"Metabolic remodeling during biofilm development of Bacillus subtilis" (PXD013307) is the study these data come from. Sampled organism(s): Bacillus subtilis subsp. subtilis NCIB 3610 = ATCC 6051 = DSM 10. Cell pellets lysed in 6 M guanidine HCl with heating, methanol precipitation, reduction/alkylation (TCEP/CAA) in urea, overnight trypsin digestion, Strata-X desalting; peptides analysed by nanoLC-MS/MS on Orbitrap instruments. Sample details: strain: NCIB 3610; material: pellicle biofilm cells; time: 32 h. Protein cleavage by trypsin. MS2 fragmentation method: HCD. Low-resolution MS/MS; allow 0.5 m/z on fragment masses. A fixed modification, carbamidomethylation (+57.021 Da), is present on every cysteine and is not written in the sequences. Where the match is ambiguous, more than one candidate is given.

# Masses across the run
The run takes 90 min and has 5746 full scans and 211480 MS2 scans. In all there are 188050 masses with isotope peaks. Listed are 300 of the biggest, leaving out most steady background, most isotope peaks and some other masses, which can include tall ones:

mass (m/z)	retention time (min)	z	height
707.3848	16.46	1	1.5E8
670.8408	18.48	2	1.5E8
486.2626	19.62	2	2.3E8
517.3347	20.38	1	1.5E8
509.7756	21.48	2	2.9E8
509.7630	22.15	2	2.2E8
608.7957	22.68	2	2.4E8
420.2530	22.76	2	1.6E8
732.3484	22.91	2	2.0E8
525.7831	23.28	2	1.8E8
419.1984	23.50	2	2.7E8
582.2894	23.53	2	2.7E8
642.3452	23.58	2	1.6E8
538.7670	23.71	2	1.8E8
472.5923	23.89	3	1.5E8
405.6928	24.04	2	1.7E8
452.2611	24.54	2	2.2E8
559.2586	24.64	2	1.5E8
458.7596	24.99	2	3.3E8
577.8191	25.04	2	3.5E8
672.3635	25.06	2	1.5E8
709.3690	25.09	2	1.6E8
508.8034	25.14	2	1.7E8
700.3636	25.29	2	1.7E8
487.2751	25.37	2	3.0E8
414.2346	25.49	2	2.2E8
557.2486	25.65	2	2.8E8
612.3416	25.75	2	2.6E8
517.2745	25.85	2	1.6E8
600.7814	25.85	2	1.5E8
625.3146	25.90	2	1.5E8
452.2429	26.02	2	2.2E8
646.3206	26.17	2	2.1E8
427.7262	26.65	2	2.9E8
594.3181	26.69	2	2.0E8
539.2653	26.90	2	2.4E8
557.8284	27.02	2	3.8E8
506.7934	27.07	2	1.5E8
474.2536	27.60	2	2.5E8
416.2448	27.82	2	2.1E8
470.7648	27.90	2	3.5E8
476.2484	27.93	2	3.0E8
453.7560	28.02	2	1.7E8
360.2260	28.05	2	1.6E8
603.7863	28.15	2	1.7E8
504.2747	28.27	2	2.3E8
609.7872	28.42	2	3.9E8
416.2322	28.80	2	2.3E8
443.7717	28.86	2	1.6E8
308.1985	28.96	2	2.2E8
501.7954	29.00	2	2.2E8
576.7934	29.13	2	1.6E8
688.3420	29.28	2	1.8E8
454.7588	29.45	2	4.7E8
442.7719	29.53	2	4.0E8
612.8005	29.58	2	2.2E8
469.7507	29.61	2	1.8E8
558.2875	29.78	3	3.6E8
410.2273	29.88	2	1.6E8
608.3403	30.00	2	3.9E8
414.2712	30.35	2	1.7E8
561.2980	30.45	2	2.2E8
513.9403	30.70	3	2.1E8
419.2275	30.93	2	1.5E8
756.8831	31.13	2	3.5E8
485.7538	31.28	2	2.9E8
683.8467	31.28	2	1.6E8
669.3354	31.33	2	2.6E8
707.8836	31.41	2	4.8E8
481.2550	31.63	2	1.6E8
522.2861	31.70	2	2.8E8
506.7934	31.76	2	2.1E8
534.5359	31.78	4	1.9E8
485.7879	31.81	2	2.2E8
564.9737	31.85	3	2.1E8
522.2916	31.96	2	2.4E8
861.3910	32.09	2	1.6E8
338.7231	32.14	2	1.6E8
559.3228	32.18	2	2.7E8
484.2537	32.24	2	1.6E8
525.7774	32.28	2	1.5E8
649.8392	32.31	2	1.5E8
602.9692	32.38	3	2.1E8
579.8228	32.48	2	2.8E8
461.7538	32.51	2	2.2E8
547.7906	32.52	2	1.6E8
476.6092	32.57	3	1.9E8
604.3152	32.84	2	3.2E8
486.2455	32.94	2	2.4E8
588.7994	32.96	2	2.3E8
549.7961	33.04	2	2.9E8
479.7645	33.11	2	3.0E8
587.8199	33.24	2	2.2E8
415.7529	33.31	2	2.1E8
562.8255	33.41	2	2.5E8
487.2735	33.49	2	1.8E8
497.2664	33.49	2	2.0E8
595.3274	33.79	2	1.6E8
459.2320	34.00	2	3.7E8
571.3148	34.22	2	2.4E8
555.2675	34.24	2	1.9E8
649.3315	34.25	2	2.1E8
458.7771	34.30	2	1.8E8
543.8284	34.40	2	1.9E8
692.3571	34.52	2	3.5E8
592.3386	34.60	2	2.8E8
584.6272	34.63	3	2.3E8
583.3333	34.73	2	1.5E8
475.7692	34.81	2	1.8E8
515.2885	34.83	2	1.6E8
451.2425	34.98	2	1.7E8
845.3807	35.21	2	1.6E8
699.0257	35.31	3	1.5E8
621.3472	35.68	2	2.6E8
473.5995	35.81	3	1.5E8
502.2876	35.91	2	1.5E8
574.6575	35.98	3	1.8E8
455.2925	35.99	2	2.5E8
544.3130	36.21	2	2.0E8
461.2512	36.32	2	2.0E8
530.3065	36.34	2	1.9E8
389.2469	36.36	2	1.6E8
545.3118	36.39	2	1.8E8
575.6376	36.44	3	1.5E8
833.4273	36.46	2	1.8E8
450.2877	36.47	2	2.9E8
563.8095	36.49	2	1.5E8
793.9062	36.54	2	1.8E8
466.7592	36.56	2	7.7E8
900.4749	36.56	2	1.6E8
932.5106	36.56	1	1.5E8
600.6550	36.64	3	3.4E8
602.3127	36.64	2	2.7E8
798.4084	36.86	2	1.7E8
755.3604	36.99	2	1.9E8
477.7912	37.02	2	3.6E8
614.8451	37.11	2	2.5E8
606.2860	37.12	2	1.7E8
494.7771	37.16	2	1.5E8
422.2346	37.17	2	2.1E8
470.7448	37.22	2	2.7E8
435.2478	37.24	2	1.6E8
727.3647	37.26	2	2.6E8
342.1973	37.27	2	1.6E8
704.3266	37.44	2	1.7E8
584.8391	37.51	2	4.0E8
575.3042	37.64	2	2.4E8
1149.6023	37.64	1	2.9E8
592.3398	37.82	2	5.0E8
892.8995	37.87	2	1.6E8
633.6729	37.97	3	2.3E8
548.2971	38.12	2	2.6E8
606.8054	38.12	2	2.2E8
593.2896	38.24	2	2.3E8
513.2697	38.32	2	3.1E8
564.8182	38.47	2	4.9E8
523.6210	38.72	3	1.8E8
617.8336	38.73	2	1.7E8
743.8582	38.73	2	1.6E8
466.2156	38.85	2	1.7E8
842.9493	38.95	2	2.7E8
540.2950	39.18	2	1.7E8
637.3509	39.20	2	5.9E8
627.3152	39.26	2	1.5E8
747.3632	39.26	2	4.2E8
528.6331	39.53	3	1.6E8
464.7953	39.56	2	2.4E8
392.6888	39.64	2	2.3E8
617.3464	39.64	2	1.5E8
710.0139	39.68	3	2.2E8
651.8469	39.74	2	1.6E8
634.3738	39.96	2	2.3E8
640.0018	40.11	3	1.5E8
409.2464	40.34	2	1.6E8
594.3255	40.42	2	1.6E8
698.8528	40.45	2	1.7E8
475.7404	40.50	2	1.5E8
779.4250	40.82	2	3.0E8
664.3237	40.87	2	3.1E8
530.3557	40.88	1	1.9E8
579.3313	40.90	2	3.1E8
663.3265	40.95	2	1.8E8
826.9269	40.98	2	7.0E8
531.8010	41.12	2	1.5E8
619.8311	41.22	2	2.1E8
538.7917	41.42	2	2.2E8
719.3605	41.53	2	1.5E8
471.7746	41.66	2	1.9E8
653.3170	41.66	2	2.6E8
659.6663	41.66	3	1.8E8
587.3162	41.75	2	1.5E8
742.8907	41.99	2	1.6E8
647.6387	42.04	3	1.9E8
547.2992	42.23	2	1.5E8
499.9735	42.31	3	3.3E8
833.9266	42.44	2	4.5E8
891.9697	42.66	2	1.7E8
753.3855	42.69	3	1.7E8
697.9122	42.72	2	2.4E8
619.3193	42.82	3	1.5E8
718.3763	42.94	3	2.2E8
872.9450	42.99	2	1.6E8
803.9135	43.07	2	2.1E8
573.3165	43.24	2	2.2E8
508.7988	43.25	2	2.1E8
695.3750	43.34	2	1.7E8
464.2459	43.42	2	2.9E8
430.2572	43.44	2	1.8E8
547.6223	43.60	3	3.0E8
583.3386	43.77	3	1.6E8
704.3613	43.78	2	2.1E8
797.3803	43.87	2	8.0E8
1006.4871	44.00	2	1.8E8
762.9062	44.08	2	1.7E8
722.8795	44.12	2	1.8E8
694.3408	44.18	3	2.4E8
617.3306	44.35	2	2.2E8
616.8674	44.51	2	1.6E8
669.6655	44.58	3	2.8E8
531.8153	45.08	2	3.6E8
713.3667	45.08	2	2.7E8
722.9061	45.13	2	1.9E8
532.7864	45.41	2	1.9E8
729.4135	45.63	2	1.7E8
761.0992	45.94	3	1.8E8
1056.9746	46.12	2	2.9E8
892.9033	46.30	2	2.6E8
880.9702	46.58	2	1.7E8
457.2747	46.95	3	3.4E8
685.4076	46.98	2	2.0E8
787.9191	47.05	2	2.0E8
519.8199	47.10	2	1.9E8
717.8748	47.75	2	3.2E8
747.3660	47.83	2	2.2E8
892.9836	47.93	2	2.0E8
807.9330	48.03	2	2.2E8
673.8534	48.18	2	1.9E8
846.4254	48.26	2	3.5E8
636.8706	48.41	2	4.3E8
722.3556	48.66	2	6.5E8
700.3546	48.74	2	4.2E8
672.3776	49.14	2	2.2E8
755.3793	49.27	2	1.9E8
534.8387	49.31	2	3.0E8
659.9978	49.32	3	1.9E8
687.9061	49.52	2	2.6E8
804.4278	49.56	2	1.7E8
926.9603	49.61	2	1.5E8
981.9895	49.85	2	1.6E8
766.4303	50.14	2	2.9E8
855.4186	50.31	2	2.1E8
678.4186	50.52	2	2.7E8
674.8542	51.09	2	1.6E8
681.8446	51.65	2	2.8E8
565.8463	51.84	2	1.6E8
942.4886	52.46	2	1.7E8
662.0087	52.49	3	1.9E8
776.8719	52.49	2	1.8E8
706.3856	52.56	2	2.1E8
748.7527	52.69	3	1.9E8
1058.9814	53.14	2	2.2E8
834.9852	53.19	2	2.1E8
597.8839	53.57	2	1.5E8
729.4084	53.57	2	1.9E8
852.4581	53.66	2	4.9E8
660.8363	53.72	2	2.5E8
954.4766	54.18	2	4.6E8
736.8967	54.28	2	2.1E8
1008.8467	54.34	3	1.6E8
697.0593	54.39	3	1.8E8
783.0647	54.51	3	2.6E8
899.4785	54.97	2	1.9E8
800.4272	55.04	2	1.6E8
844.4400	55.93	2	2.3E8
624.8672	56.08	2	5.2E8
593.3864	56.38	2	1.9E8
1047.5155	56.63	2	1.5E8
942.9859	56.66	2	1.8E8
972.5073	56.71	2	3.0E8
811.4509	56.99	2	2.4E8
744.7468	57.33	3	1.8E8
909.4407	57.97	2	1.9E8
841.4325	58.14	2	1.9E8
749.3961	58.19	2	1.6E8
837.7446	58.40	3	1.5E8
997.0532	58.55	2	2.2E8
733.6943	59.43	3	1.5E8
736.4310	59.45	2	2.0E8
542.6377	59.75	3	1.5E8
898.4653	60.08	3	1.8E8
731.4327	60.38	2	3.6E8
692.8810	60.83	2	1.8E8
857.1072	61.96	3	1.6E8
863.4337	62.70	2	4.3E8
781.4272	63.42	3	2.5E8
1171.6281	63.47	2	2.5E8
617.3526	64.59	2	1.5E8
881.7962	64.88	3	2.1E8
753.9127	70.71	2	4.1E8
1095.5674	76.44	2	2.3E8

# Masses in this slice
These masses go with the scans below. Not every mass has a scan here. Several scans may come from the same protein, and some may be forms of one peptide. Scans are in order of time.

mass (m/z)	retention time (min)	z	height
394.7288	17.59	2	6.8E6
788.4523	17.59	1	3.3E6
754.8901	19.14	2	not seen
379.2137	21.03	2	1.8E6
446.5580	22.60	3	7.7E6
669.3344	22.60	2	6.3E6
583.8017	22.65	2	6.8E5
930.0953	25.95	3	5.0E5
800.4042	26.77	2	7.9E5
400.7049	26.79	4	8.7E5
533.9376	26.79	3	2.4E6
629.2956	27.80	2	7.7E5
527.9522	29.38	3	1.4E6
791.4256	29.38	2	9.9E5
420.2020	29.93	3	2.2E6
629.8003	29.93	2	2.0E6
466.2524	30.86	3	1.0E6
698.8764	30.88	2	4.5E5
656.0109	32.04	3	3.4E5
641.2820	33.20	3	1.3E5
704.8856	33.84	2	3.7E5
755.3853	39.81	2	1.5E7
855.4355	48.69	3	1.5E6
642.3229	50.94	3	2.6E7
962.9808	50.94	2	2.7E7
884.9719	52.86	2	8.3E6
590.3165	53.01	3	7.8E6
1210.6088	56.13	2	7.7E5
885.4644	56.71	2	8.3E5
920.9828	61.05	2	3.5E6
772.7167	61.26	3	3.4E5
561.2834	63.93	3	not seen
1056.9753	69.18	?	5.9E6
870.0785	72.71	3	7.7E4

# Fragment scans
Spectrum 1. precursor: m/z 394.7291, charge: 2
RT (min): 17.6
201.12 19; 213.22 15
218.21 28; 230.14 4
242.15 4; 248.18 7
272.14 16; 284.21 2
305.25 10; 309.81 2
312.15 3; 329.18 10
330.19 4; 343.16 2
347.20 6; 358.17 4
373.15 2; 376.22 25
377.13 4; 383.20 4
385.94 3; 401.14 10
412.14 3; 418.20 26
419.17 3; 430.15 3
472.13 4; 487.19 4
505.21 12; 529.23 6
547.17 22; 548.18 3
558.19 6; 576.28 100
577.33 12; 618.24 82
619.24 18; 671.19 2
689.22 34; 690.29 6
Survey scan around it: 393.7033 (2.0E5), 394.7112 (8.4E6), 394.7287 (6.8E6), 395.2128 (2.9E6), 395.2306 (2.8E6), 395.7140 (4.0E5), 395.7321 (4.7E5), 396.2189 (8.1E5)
Peak assignments:
y6: 576.28
y7: 689.22
y4: 376.22
b2: 213.22
y5: 505.21
y6 isotope: 577.33
y3: 305.25
y2: 248.18
y7 isotope: 690.29
y4-H2O: 358.17
y4 isotope: 377.13
y2-H2O: 230.14
y5-H2O: 487.19
b3: 284.21
Candidates, best first:
#1 VLAEAGTK: 99%
From: Pyruvate carboxylase (pyc, Q9KWU4)

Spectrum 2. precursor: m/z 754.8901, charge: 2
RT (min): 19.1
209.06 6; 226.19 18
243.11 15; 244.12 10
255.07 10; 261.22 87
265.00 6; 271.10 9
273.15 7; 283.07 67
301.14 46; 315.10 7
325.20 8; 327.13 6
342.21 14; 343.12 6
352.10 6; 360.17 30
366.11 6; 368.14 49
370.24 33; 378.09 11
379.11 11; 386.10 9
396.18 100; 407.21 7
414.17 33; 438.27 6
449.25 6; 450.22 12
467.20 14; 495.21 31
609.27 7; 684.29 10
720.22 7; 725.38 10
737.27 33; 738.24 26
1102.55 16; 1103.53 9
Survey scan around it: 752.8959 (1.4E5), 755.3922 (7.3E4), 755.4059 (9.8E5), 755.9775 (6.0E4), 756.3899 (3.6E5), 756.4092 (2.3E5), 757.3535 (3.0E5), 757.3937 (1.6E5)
Peak assignments:
y10: 1102.55
y2-NH3: 243.11
a4: 379.11
b4: 407.21
b8++: 438.27
Candidates, best first:
#1 VVAHPNEQSGTELK: 30%
#2 anything else: 70%
From: Methyl-accepting chemotaxis protein McpA (mcpA, P39214), if the peptide is right

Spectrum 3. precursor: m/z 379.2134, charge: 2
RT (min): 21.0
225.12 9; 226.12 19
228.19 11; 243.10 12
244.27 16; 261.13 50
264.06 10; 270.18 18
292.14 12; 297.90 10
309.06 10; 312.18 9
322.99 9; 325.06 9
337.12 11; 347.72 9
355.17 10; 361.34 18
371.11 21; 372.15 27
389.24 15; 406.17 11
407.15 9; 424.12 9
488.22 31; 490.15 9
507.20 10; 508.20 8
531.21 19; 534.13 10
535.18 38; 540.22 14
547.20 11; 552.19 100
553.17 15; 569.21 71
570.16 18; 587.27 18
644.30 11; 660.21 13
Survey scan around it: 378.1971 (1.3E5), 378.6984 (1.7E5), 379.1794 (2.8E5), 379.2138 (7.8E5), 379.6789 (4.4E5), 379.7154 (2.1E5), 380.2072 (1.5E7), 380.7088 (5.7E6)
Peak assignments: -
Candidates, best first: none found

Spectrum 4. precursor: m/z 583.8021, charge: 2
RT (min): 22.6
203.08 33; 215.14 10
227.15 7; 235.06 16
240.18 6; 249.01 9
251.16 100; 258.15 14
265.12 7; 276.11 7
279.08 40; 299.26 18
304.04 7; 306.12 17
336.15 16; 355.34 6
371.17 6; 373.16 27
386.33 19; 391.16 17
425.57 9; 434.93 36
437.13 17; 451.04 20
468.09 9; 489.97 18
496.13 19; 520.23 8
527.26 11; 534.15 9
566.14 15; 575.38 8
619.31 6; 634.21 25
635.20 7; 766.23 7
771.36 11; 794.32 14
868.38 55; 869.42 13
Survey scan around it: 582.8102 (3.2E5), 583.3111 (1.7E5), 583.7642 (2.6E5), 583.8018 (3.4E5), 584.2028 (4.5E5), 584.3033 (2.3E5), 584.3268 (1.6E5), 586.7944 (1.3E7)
Peak assignments:
y8: 868.38
y8++: 434.93
y3: 373.16
y6: 634.21
y7++: 386.33
b3: 299.26
b8: 794.32
y2-H2O or b5-H2O++: 258.15
y8 isotope: 869.42
y10++: 527.26
y7: 771.36
y4: 520.23
y6 isotope: 635.20
y2: 276.11
a7: 619.31
Candidates, best first:
#1 IGQPHGGFPEK: 99%
From: Pyruvate carboxylase (pyc, Q9KWU4)

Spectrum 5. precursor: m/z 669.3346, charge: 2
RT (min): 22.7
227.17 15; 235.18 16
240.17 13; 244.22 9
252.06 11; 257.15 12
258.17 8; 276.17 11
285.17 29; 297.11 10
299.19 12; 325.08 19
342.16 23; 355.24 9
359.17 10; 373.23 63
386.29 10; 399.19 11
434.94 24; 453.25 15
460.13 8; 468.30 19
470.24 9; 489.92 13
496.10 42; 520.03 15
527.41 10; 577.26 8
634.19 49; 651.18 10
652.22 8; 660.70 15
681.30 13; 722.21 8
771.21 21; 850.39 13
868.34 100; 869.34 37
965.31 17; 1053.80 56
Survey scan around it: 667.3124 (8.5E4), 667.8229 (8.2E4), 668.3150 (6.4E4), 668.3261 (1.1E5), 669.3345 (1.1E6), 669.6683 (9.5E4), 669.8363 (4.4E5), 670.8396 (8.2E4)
Against scan 4, the neutral mass is about 171.07 Da heavier. Shared peaks include that scan's y3, y4, y6, y7, y7++, y8, y8++ and y10++. Shifted by that mass: scan 4's b3 to 470.24 (b5 here), b8 to 965.31 (b10 here).
Peak assignments:
y8: 868.34
y3: 373.23
y10: 1053.80
y6: 634.19
y8 isotope: 869.34
b3: 285.17
y8++: 434.94
b4: 342.16
y7: 771.21
b4-NH3: 325.08
b10: 965.31
b5-NH3: 453.25
y4: 520.03
y8-H2O: 850.39
a3: 257.15
y2: 276.17
y10++: 527.41
y7++: 386.29
b5: 470.24
y3-H2O: 355.24
y5: 577.26
Candidates, best first:
#1 GNIGQPHGGFPEK: 99%
From: Pyruvate carboxylase (pyc, Q9KWU4)

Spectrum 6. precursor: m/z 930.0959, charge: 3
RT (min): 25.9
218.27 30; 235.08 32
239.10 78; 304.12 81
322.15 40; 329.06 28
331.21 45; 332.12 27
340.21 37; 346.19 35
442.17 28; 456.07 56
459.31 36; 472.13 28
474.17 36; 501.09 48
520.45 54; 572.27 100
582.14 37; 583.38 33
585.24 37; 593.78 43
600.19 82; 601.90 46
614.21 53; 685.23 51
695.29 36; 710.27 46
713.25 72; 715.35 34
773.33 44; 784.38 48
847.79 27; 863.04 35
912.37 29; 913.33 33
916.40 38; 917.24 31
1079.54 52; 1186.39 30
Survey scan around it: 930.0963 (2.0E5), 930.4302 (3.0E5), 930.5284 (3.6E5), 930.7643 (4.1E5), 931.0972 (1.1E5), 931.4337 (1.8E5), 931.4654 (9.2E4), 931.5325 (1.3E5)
Peak assignments:
b3-H2O: 304.12
y9: 1079.54
y13++: 710.27
b3: 322.15
y8: 916.40
y4: 474.17
y3: 346.19
y6: 715.35
y2: 218.27
y3-NH3: 329.06
y15++: 847.79
Candidates, best first:
#1 SPHTEIYEHEM[Oxidation]PGGQYSNLQQQAK: 90%
From: Pyruvate carboxylase (pyc, Q9KWU4)

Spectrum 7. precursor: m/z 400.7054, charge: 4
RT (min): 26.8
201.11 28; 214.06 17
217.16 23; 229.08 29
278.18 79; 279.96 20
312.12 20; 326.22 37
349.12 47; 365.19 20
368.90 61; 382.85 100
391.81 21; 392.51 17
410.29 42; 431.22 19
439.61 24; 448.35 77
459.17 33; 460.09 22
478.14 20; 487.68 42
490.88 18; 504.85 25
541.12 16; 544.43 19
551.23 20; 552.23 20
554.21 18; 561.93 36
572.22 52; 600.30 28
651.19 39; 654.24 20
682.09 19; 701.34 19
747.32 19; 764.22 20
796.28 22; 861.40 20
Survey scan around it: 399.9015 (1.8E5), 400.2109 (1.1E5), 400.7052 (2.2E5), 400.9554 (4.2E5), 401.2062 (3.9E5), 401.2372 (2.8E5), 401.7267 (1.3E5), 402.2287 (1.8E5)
Peak assignments:
b7++: 382.85
y2: 278.18
b8++: 448.35
y3: 349.12
b6: 651.19
b6++: 326.22
b10++: 561.93
b9++: 504.85
y4: 478.14
b7: 764.22
b2: 214.06
Candidates, best first:
#1 VNKGDHLMINEAMK: 99%
From: Pyruvate carboxylase (pyc, Q9KWU4)

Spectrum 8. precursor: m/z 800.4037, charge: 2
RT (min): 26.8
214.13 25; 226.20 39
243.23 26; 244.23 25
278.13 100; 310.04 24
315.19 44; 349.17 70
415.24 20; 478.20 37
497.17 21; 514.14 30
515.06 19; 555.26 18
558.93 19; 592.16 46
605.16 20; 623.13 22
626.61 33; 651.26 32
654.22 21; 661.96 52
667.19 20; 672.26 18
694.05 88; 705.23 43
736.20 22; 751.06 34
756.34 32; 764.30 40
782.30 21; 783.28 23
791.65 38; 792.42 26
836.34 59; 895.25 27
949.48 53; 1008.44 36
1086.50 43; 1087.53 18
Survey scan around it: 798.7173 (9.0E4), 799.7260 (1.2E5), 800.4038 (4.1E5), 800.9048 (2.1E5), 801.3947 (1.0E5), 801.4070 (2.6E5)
Same neutral mass as scan 7, at another charge and at about the same time. Shared peaks include that scan's b2, b6, b7, y2, y3 and y4.
Peak assignments:
y2: 278.13
y12++: 694.05
y3: 349.17
y7: 836.34
y8: 949.48
b12++: 661.96
y5: 592.16
y9: 1086.50
y6: 705.23
b7: 764.30
prec-H2O++: 791.65
y4: 478.20
b9: 1008.44
y13++: 751.06
b6: 651.26
b5: 514.14
b8: 895.25
b2: 214.13
b5-NH3: 497.17
y9 isotope: 1087.53
Candidates, best first:
#1 VNKGDHLMINEAMK: 99%
From: Pyruvate carboxylase (pyc, Q9KWU4)

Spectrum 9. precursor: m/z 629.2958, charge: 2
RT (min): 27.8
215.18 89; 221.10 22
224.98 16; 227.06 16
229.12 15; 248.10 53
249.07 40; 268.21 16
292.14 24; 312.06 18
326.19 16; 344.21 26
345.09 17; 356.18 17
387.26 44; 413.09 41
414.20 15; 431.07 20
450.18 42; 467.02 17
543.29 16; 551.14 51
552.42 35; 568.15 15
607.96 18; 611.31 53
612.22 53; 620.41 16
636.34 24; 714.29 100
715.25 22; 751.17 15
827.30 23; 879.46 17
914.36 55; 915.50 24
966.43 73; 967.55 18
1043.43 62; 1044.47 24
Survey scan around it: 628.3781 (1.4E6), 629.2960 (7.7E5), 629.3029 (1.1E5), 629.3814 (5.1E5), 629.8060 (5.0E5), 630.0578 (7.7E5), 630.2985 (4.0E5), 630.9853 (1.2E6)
Peak assignments:
y6: 714.29
b2: 215.18
y9: 1043.43
y8: 914.36
y2: 248.10
y5: 551.14
y4: 450.18
b4-H2O: 413.09
b3: 344.21
y9 isotope: 1044.47
y8 isotope: 915.50
y7: 827.30
y6 isotope: 715.25
b4: 431.07
prec-H2O++: 620.41
b3-H2O: 326.19
Candidates, best first:
#1 DVESIYTSDTK: 99%
From: Methyl-accepting chemotaxis protein McpA (mcpA, P39214)

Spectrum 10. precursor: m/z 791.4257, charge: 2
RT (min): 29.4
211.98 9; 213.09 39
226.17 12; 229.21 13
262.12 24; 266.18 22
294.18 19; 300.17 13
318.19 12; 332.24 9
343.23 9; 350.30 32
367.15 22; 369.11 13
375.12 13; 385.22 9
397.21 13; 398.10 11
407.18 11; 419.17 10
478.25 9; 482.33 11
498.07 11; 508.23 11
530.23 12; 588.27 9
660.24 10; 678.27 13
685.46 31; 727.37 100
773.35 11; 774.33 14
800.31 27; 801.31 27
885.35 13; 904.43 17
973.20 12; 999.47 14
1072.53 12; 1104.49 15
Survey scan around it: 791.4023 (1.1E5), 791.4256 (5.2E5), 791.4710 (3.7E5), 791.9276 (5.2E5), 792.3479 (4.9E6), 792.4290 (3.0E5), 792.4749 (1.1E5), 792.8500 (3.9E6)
Peak assignments:
b2: 213.09
b3: 350.30
y12++: 685.46
y2: 262.12
y8: 904.43
y10: 1104.49
b6: 678.27
y3: 375.12
b6-H2O: 660.24
y5: 588.27
b4: 478.25
b3-H2O: 332.24
Candidates, best first:
#1 LVHQTVGQMNVIDK: 99%
From: Methyl-accepting chemotaxis protein McpA (mcpA, P39214)

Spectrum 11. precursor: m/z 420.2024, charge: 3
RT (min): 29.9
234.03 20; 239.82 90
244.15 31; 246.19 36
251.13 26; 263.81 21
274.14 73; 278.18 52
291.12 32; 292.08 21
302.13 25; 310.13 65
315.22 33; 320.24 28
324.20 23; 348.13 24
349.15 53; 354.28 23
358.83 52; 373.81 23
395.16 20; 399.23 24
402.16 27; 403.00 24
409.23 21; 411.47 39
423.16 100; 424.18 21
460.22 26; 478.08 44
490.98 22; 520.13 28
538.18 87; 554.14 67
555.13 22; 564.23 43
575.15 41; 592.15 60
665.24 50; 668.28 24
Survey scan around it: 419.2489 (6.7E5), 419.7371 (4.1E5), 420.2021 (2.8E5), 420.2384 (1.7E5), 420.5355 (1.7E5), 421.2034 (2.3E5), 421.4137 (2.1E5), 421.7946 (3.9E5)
Relative to scan 7, the neutral mass is about 341.21 Da lighter. Recurring here: scan 7's y2, y3 and y4. Shifted by that mass: that scan's b6 to 310.13 (b3 here), b7 to 423.16 (b4 here).
Peak assignments:
b4: 423.16
b5: 554.14
b3: 310.13
y5: 592.15
y3: 349.15
y2: 278.18
y4: 478.08
y4-H2O: 460.22
b5 isotope: 555.13
b4 isotope: 424.18
Candidates, best first:
#1 GDHLMINEAMK: 99%
From: Pyruvate carboxylase (pyc, Q9KWU4)

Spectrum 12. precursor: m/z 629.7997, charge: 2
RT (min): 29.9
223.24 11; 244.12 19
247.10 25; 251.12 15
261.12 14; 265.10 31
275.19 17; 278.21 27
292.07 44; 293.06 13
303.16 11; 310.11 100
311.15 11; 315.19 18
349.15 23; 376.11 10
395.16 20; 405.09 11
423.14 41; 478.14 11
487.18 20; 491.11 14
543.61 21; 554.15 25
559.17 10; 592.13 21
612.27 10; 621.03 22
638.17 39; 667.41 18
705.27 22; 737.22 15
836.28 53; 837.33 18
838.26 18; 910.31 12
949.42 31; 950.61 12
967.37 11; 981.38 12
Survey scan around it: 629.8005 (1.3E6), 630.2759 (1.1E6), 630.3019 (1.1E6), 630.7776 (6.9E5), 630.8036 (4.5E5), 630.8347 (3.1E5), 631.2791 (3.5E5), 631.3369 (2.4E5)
Same neutral mass as scan 11, in a different charge state and at about the same time. Shared peaks include scan 11's b3, b4, b5, y2, y3, y4 and y5.
Peak assignments:
b3: 310.11
y7: 836.28
b3-H2O: 292.07
b4: 423.14
y8: 949.42
y2: 278.21
b5: 554.15
y3: 349.15
prec-H2O++: 621.03
y6: 705.27
y5: 592.13
a4: 395.16
b6: 667.41
y7 isotope: 837.33
y2-NH3: 261.12
y8 isotope: 950.61
b8: 910.31
b9: 981.38
y4: 478.14
b4-H2O: 405.09
Candidates, best first:
#1 GDHLMINEAMK: 99%
From: Pyruvate carboxylase (pyc, Q9KWU4)

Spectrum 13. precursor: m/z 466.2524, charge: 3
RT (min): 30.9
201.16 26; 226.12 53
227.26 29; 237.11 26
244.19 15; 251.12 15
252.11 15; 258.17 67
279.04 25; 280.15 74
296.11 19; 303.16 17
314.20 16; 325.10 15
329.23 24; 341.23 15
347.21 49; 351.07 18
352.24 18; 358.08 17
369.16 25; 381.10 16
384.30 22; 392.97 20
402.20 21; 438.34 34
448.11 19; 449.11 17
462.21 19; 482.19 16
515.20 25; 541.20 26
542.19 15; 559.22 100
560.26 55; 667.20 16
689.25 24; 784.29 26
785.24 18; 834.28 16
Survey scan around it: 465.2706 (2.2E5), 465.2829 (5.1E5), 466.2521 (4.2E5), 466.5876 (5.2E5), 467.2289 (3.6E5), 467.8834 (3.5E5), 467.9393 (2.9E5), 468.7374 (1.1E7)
Peak assignments:
y5: 559.22
y5++: 280.15
y2-H2O: 258.17
y3: 347.21
y7: 784.29
y7++: 392.97
y4: 462.21
b3: 314.20
Candidates, best first:
#1 LISIGEPQPDATR: 99%
From: Pyruvate carboxylase (pyc, Q9KWU4)

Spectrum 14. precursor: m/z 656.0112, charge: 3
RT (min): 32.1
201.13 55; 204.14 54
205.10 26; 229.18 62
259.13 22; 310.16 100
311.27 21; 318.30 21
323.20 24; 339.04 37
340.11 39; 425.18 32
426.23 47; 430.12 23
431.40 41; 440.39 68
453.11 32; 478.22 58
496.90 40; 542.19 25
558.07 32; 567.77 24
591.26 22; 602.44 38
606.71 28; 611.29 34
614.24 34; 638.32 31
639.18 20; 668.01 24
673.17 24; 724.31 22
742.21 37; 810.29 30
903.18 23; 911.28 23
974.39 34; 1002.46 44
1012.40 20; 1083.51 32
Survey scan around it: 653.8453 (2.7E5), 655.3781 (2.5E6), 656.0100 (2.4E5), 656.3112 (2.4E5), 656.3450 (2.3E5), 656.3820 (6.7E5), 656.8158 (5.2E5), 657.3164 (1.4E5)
Peak assignments:
b8++: 440.39
b9++: 496.90
b7: 742.21
y6: 614.24
b12++: 611.29
y10: 974.39
b5: 558.07
y16+++: 542.19
b11++: 567.77
y9: 903.18
b7-H2O: 724.31
y5++: 259.13
Candidates, best first:
#1 ADRTNPSHIAASMPGTVIK: 99%
From: Pyruvate carboxylase (pyc, Q9KWU4)

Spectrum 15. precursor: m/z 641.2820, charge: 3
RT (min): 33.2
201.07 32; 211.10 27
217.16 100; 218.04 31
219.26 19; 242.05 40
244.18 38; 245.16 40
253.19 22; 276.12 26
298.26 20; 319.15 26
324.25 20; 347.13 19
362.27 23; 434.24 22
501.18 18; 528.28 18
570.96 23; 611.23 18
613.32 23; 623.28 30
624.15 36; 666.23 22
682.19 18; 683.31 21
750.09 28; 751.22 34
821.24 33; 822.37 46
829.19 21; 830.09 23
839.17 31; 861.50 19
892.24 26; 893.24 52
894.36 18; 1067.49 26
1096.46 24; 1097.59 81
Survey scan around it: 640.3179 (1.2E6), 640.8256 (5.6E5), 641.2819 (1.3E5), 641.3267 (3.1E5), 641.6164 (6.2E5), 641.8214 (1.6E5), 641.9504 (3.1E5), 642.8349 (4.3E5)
Peak assignments:
a2: 217.16
b2: 245.16
y15++: 839.17
y3: 319.15
y4: 434.24
y6: 666.23
y7: 829.19
Candidates, best first:
#1 MLSADKGDFQYTMDGDK: 90%
From: Methyl-accepting chemotaxis protein McpA (mcpA, P39214)

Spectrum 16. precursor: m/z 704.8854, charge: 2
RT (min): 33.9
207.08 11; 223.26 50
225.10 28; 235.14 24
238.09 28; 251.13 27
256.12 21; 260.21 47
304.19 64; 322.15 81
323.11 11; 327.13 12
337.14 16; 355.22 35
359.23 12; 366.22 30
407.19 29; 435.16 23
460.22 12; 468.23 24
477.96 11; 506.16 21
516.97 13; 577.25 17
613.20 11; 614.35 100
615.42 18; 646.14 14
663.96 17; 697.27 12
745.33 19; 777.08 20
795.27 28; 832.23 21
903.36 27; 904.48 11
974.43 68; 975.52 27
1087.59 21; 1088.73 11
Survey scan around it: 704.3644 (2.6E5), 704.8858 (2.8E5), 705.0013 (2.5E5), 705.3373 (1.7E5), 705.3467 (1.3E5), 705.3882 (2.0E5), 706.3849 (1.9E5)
Relative to scan 14, the neutral mass is about 557.26 Da lighter. Recurring here: scan 14's y6, y9 and y10.
Peak assignments:
y6: 614.35
b3: 322.15
y10: 974.43
b3-H2O: 304.19
y2: 260.21
a4: 407.19
b8: 795.27
y9: 903.36
y10 isotope: 975.52
b4: 435.16
y11: 1087.59
y8: 832.23
b5: 506.16
y7: 745.33
y6 isotope: 615.42
b6: 577.25
y3: 359.23
y4: 460.22
y12++: 613.20
y11 isotope: 1088.73
y9 isotope: 904.48
Candidates, best first:
#1 PSHIAASMPGTVIK: 99%
From: Pyruvate carboxylase (pyc, Q9KWU4)

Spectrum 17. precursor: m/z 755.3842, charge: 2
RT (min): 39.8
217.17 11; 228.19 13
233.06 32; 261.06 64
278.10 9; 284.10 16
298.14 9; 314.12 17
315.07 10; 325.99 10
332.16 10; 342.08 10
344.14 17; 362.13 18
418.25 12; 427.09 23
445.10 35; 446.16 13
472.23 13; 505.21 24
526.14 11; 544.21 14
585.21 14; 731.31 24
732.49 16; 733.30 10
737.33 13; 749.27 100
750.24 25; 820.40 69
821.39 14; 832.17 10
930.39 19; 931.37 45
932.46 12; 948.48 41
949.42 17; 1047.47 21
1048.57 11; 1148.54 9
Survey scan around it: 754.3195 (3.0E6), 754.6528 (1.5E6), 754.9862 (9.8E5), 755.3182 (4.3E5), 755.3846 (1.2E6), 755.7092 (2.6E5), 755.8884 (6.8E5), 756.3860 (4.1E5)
Peak assignments:
y7: 749.27
y8: 820.40
b2: 261.06
y9: 948.48
b4-H2O: 445.10
a2: 233.06
y7 isotope: 750.24
y5: 505.21
y10: 1047.47
b3: 362.13
y3-NH3 or b3-H2O: 344.14
y9 isotope: 949.42
y8 isotope: 821.39
b5-H2O: 544.21
b4-H2O isotope: 446.16
y4: 418.25
y10 isotope: 1048.57
y11: 1148.54
Candidates, best first:
#1 METTVQAPFSGTIK: 99%
From: Pyruvate carboxylase (pyc, Q9KWU4)

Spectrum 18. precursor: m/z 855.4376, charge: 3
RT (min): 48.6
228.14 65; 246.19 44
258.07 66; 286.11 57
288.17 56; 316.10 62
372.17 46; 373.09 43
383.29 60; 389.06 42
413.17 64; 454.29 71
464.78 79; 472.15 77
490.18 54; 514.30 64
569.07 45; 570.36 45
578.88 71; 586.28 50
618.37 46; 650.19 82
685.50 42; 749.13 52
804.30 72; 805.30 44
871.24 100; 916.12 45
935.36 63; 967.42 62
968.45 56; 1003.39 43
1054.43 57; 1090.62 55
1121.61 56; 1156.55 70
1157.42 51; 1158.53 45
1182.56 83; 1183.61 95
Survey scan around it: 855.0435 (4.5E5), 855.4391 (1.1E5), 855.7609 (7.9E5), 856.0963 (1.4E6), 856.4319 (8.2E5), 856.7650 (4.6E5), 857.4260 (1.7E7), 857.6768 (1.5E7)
Peak assignments:
b7: 871.24
y9: 1182.56
b8++: 464.78
y6: 804.30
b10++: 578.88
b10 or y19++: 1156.55
b9++: 514.30
y7: 967.42
b3: 383.29
b6++: 372.17
y5: 618.37
y6 isotope: 805.30
Candidates, best first:
#1 RPEM[Oxidation]NVQGVELLSQYWESVRK: 99%
From: Pyruvate carboxylase (pyc, Q9KWU4)

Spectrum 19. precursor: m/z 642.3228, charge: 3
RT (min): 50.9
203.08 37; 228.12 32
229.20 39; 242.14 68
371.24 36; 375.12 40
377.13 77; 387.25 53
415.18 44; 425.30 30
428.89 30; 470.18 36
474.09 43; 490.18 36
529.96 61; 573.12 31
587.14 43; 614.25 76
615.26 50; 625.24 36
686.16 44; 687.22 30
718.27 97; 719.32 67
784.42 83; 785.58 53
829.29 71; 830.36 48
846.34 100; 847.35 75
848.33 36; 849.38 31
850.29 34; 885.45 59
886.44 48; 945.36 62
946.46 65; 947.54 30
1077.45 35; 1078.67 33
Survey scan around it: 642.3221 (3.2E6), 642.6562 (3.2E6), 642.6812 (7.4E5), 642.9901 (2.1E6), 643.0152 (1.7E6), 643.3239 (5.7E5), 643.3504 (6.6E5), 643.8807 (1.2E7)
Peak assignments:
y7: 846.34
y6: 718.27
y3: 377.13
y8: 945.36
y4: 490.18
b4: 371.24
a3: 228.12
b6: 573.12
b8++: 425.30
Candidates, best first:
#1 VVGDMALYMVQNNLTEK: 99%
From: Pyruvate carboxylase (pyc, Q9KWU4)

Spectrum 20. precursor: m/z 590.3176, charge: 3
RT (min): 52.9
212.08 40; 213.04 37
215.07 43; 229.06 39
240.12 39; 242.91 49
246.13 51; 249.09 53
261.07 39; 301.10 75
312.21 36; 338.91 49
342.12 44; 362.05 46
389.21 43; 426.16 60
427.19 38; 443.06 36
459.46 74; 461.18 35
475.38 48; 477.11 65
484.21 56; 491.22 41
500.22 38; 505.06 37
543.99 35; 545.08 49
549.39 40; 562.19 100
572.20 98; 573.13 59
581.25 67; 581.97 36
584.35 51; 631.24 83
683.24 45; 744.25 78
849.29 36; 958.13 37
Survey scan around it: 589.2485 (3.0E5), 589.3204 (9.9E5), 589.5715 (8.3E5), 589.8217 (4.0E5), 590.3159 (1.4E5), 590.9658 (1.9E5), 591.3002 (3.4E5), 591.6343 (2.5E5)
Peak assignments:
y5: 631.24
y6: 744.25
b3: 301.10
prec-H2O+++: 584.35
y3: 389.21
Candidates, best first:
#1 NGEPIQTGDLLLEIEK: 90%
From: Pyruvate carboxylase (pyc, Q9KWU4)

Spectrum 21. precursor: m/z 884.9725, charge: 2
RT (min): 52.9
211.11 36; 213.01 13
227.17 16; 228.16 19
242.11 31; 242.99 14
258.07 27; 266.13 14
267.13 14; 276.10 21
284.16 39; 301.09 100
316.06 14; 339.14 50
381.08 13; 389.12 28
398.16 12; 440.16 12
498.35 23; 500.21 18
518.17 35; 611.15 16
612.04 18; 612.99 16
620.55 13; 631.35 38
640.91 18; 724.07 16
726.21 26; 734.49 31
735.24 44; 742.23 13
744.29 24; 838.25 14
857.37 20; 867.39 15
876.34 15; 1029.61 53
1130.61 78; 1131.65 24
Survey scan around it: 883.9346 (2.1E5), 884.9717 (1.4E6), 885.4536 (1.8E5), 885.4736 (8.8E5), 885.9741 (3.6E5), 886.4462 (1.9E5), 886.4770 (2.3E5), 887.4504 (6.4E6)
The same neutral mass as scan 20, in a different charge state and at about the same time. The peaks in common include scan 20's b3, y3, y5 and y6.
Peak assignments:
b3: 301.09
y10: 1130.61
y9: 1029.61
y13++: 735.24
b3-NH3: 284.16
y5: 631.35
y4: 518.17
y3: 389.12
y2-H2O: 258.07
y10 isotope: 1131.65
y6: 744.29
y2: 276.10
y7: 857.37
y4-H2O: 500.21
a6: 611.15
b4-NH3: 381.08
b4: 398.16
Candidates, best first:
#1 NGEPIQTGDLLLEIEK: 99%
From: Pyruvate carboxylase (pyc, Q9KWU4)

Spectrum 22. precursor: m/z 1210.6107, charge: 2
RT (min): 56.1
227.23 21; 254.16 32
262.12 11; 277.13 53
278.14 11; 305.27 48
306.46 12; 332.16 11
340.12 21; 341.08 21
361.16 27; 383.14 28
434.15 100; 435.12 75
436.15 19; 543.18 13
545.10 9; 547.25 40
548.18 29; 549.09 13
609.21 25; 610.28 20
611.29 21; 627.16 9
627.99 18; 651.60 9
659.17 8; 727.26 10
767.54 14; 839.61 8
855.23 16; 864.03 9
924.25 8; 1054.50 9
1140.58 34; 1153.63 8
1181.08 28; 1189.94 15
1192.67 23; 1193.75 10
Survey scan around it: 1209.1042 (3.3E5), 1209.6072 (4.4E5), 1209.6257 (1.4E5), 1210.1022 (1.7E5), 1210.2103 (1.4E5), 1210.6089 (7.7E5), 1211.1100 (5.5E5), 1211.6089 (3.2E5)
Peak assignments:
b10: 1140.58
b2: 254.16
b3: 383.14
y3: 361.16
b5-NH3: 611.29
b7: 855.23
b6: 727.26
y8: 1054.50
y5-NH3: 659.17
Candidates, best first:
#1 RPEMNVQGVELLSQYWESVR: 99%
From: Pyruvate carboxylase (pyc, Q9KWU4)

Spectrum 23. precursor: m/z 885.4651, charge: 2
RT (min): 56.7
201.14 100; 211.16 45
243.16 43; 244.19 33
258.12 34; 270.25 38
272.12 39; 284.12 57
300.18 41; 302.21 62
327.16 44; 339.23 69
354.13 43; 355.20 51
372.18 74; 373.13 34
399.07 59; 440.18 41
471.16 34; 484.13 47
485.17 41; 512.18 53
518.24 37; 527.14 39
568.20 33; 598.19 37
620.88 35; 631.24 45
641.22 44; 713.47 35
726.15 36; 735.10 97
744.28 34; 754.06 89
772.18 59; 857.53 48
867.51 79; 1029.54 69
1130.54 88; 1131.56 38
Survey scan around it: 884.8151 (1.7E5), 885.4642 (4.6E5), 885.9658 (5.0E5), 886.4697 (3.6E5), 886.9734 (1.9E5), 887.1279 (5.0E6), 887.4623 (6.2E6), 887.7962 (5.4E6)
Compared with scan 21, the neutral mass is about 0.99 Da heavier. Recurring here: scan 21's y4, y5, y6, y7, y9, y10 and y13++.
Peak assignments:
y13++: 735.10
y10: 1130.54
y9: 1029.54
b4: 399.07
b5: 512.18
y7: 857.53
y5: 631.24
y10 isotope: 1131.56
y4: 518.24
y6: 744.28
Candidates, best first:
#1 N[Deamidated]GEPIQTGDLLLEIEK: 95%
From: Pyruvate carboxylase (pyc, Q9KWU4)

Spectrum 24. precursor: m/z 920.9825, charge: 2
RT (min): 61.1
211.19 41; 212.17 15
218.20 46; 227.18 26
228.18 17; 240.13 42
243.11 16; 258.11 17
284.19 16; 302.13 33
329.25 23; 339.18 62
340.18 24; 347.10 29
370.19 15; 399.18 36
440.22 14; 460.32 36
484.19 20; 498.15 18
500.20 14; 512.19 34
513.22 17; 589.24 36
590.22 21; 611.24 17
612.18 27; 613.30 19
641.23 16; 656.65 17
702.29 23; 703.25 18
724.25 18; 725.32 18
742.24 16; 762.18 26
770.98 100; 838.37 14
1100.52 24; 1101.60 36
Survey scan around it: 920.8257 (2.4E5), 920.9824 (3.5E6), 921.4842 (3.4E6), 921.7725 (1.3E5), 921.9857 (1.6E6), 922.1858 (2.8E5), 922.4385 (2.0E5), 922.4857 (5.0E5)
Compared with scan 23, this peptide measures about 71.03 Da heavier. Shared peaks include scan 23's b4 and b5. Moved by the same mass: that scan's y4 to 589.24 (y5 here), y5 to 702.29 (y6 here), y9 to 1100.52 (y10 here).
Peak assignments:
y2: 218.20
b4: 399.18
y5: 589.24
y4: 460.32
b5: 512.19
b3: 302.13
y3: 347.10
a6: 612.18
y10: 1100.52
y6: 702.29
a5: 484.19
b7-NH3: 724.25
b3-H2O: 284.19
Candidates, best first:
#1 N[Deamidated]GEPIQTGDLLLEIEKA: 90%
From: Pyruvate carboxylase (pyc, Q9KWU4)

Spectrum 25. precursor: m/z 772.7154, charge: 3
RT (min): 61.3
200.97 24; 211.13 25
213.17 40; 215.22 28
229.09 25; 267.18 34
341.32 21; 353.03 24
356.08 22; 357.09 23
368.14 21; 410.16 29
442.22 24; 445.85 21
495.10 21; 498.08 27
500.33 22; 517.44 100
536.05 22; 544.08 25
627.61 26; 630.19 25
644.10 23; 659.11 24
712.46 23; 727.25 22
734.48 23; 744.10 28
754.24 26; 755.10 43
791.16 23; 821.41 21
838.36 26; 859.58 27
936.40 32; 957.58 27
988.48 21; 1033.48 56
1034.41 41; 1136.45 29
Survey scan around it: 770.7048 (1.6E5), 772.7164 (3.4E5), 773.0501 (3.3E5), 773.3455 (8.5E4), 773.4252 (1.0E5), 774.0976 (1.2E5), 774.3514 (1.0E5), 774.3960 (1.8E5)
Peak assignments:
y9++: 517.44
y9: 1033.48
y9 isotope: 1034.41
y8: 936.40
b10: 1136.45
b2: 215.22
y6: 734.48
y4: 536.05
y7 or b7: 821.41
Candidates, best first:
#1 DVYEKGESLDFPDSVVELFK: 90%
From: Pyruvate carboxylase (pyc, Q9KWU4)

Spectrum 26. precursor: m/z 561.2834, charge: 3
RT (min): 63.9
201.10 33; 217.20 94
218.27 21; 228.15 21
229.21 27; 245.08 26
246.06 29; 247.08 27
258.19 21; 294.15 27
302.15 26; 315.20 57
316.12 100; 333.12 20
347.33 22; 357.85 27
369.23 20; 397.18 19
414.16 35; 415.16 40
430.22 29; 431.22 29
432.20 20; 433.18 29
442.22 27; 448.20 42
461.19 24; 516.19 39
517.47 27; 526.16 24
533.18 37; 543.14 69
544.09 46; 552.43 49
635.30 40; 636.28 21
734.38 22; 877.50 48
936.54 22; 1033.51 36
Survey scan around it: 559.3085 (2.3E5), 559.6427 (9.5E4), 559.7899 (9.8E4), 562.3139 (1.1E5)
Against scan 25, this peptide measures about 634.30 Da lighter. Recurring here: that scan's y6, y8, y9 and y9++.
Peak assignments:
y5: 635.30
y9: 1033.51
a3: 246.06
b8++: 431.22
y9++: 517.47
y2: 294.15
y6: 734.38
y8: 936.54
y5 isotope: 636.28
b4-H2O: 369.23
Candidates, best first:
#1 GESLDFPDSVVELFK: 90%
From: Pyruvate carboxylase (pyc, Q9KWU4)

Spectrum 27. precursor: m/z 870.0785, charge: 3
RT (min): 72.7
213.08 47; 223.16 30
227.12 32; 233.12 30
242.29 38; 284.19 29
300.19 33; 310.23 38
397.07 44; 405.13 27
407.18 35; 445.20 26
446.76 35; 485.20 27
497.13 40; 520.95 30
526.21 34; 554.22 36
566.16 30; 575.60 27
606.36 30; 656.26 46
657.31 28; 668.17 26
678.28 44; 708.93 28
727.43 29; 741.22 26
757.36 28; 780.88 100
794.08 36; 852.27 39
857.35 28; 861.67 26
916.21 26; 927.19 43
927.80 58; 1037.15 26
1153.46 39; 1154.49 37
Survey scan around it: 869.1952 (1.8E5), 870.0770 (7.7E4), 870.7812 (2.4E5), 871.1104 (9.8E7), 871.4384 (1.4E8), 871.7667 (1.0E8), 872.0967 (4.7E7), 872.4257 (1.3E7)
Peak assignments: -
Candidates, best first: none found

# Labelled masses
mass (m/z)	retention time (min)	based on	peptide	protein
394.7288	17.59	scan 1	VLAEAGTK	pyc
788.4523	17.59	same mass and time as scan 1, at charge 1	VLAEAGTK	pyc
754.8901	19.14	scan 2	VVAHPNEQSGTELK (only a guess)	mcpA, if the peptide is right
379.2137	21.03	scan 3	not assigned	-
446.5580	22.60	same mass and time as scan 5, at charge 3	GNIGQPHGGFPEK	pyc
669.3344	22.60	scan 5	GNIGQPHGGFPEK	pyc
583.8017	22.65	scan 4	IGQPHGGFPEK	pyc
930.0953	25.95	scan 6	SPHTEIYEHEM[Oxidation]PGGQYSNLQQQAK	pyc
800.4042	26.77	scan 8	VNKGDHLMINEAMK	pyc
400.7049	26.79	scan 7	VNKGDHLMINEAMK	pyc
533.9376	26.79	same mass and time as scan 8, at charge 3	VNKGDHLMINEAMK	pyc
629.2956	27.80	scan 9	DVESIYTSDTK	mcpA
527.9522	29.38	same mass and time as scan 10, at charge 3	LVHQTVGQMNVIDK	mcpA
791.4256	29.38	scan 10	LVHQTVGQMNVIDK	mcpA
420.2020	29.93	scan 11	GDHLMINEAMK	pyc
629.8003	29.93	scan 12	GDHLMINEAMK	pyc
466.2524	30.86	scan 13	LISIGEPQPDATR	pyc
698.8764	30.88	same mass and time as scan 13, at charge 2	LISIGEPQPDATR	pyc
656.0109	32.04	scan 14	ADRTNPSHIAASMPGTVIK	pyc
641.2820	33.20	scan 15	MLSADKGDFQYTMDGDK	mcpA
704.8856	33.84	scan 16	PSHIAASMPGTVIK	pyc
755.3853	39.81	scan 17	METTVQAPFSGTIK	pyc
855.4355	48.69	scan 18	RPEM[Oxidation]NVQGVELLSQYWESVRK	pyc
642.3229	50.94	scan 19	VVGDMALYMVQNNLTEK	pyc
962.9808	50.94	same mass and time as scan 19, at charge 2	VVGDMALYMVQNNLTEK	pyc
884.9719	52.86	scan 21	NGEPIQTGDLLLEIEK	pyc
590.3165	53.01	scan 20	NGEPIQTGDLLLEIEK	pyc
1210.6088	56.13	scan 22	RPEMNVQGVELLSQYWESVR	pyc
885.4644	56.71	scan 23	N[Deamidated]GEPIQTGDLLLEIEK	pyc
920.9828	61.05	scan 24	N[Deamidated]GEPIQTGDLLLEIEKA	pyc
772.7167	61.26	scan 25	DVYEKGESLDFPDSVVELFK	pyc
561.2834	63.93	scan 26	GESLDFPDSVVELFK	pyc
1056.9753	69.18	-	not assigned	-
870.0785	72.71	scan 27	not assigned	-

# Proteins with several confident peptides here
- Scans 1, 4, 5, 6, 7, 8, 11, 12, 13, 14, 16, 17, 18, 19, 20, 21, 22, 23, 24, 25 and 26: 17 peptides of Pyruvate carboxylase (pyc, Q9KWU4). These scans cover residues 793-813, 824-847, 881-930, 1030-1042, 1072-1126 and 1132-1148 of its 1148 residues.
- Scans 9, 10 and 15: 3 peptides of Methyl-accepting chemotaxis protein McpA (mcpA, P39214). These scans cover residues 107-117, 232-248 and 444-457 of its 661 residues. Scan 2 may belong here too.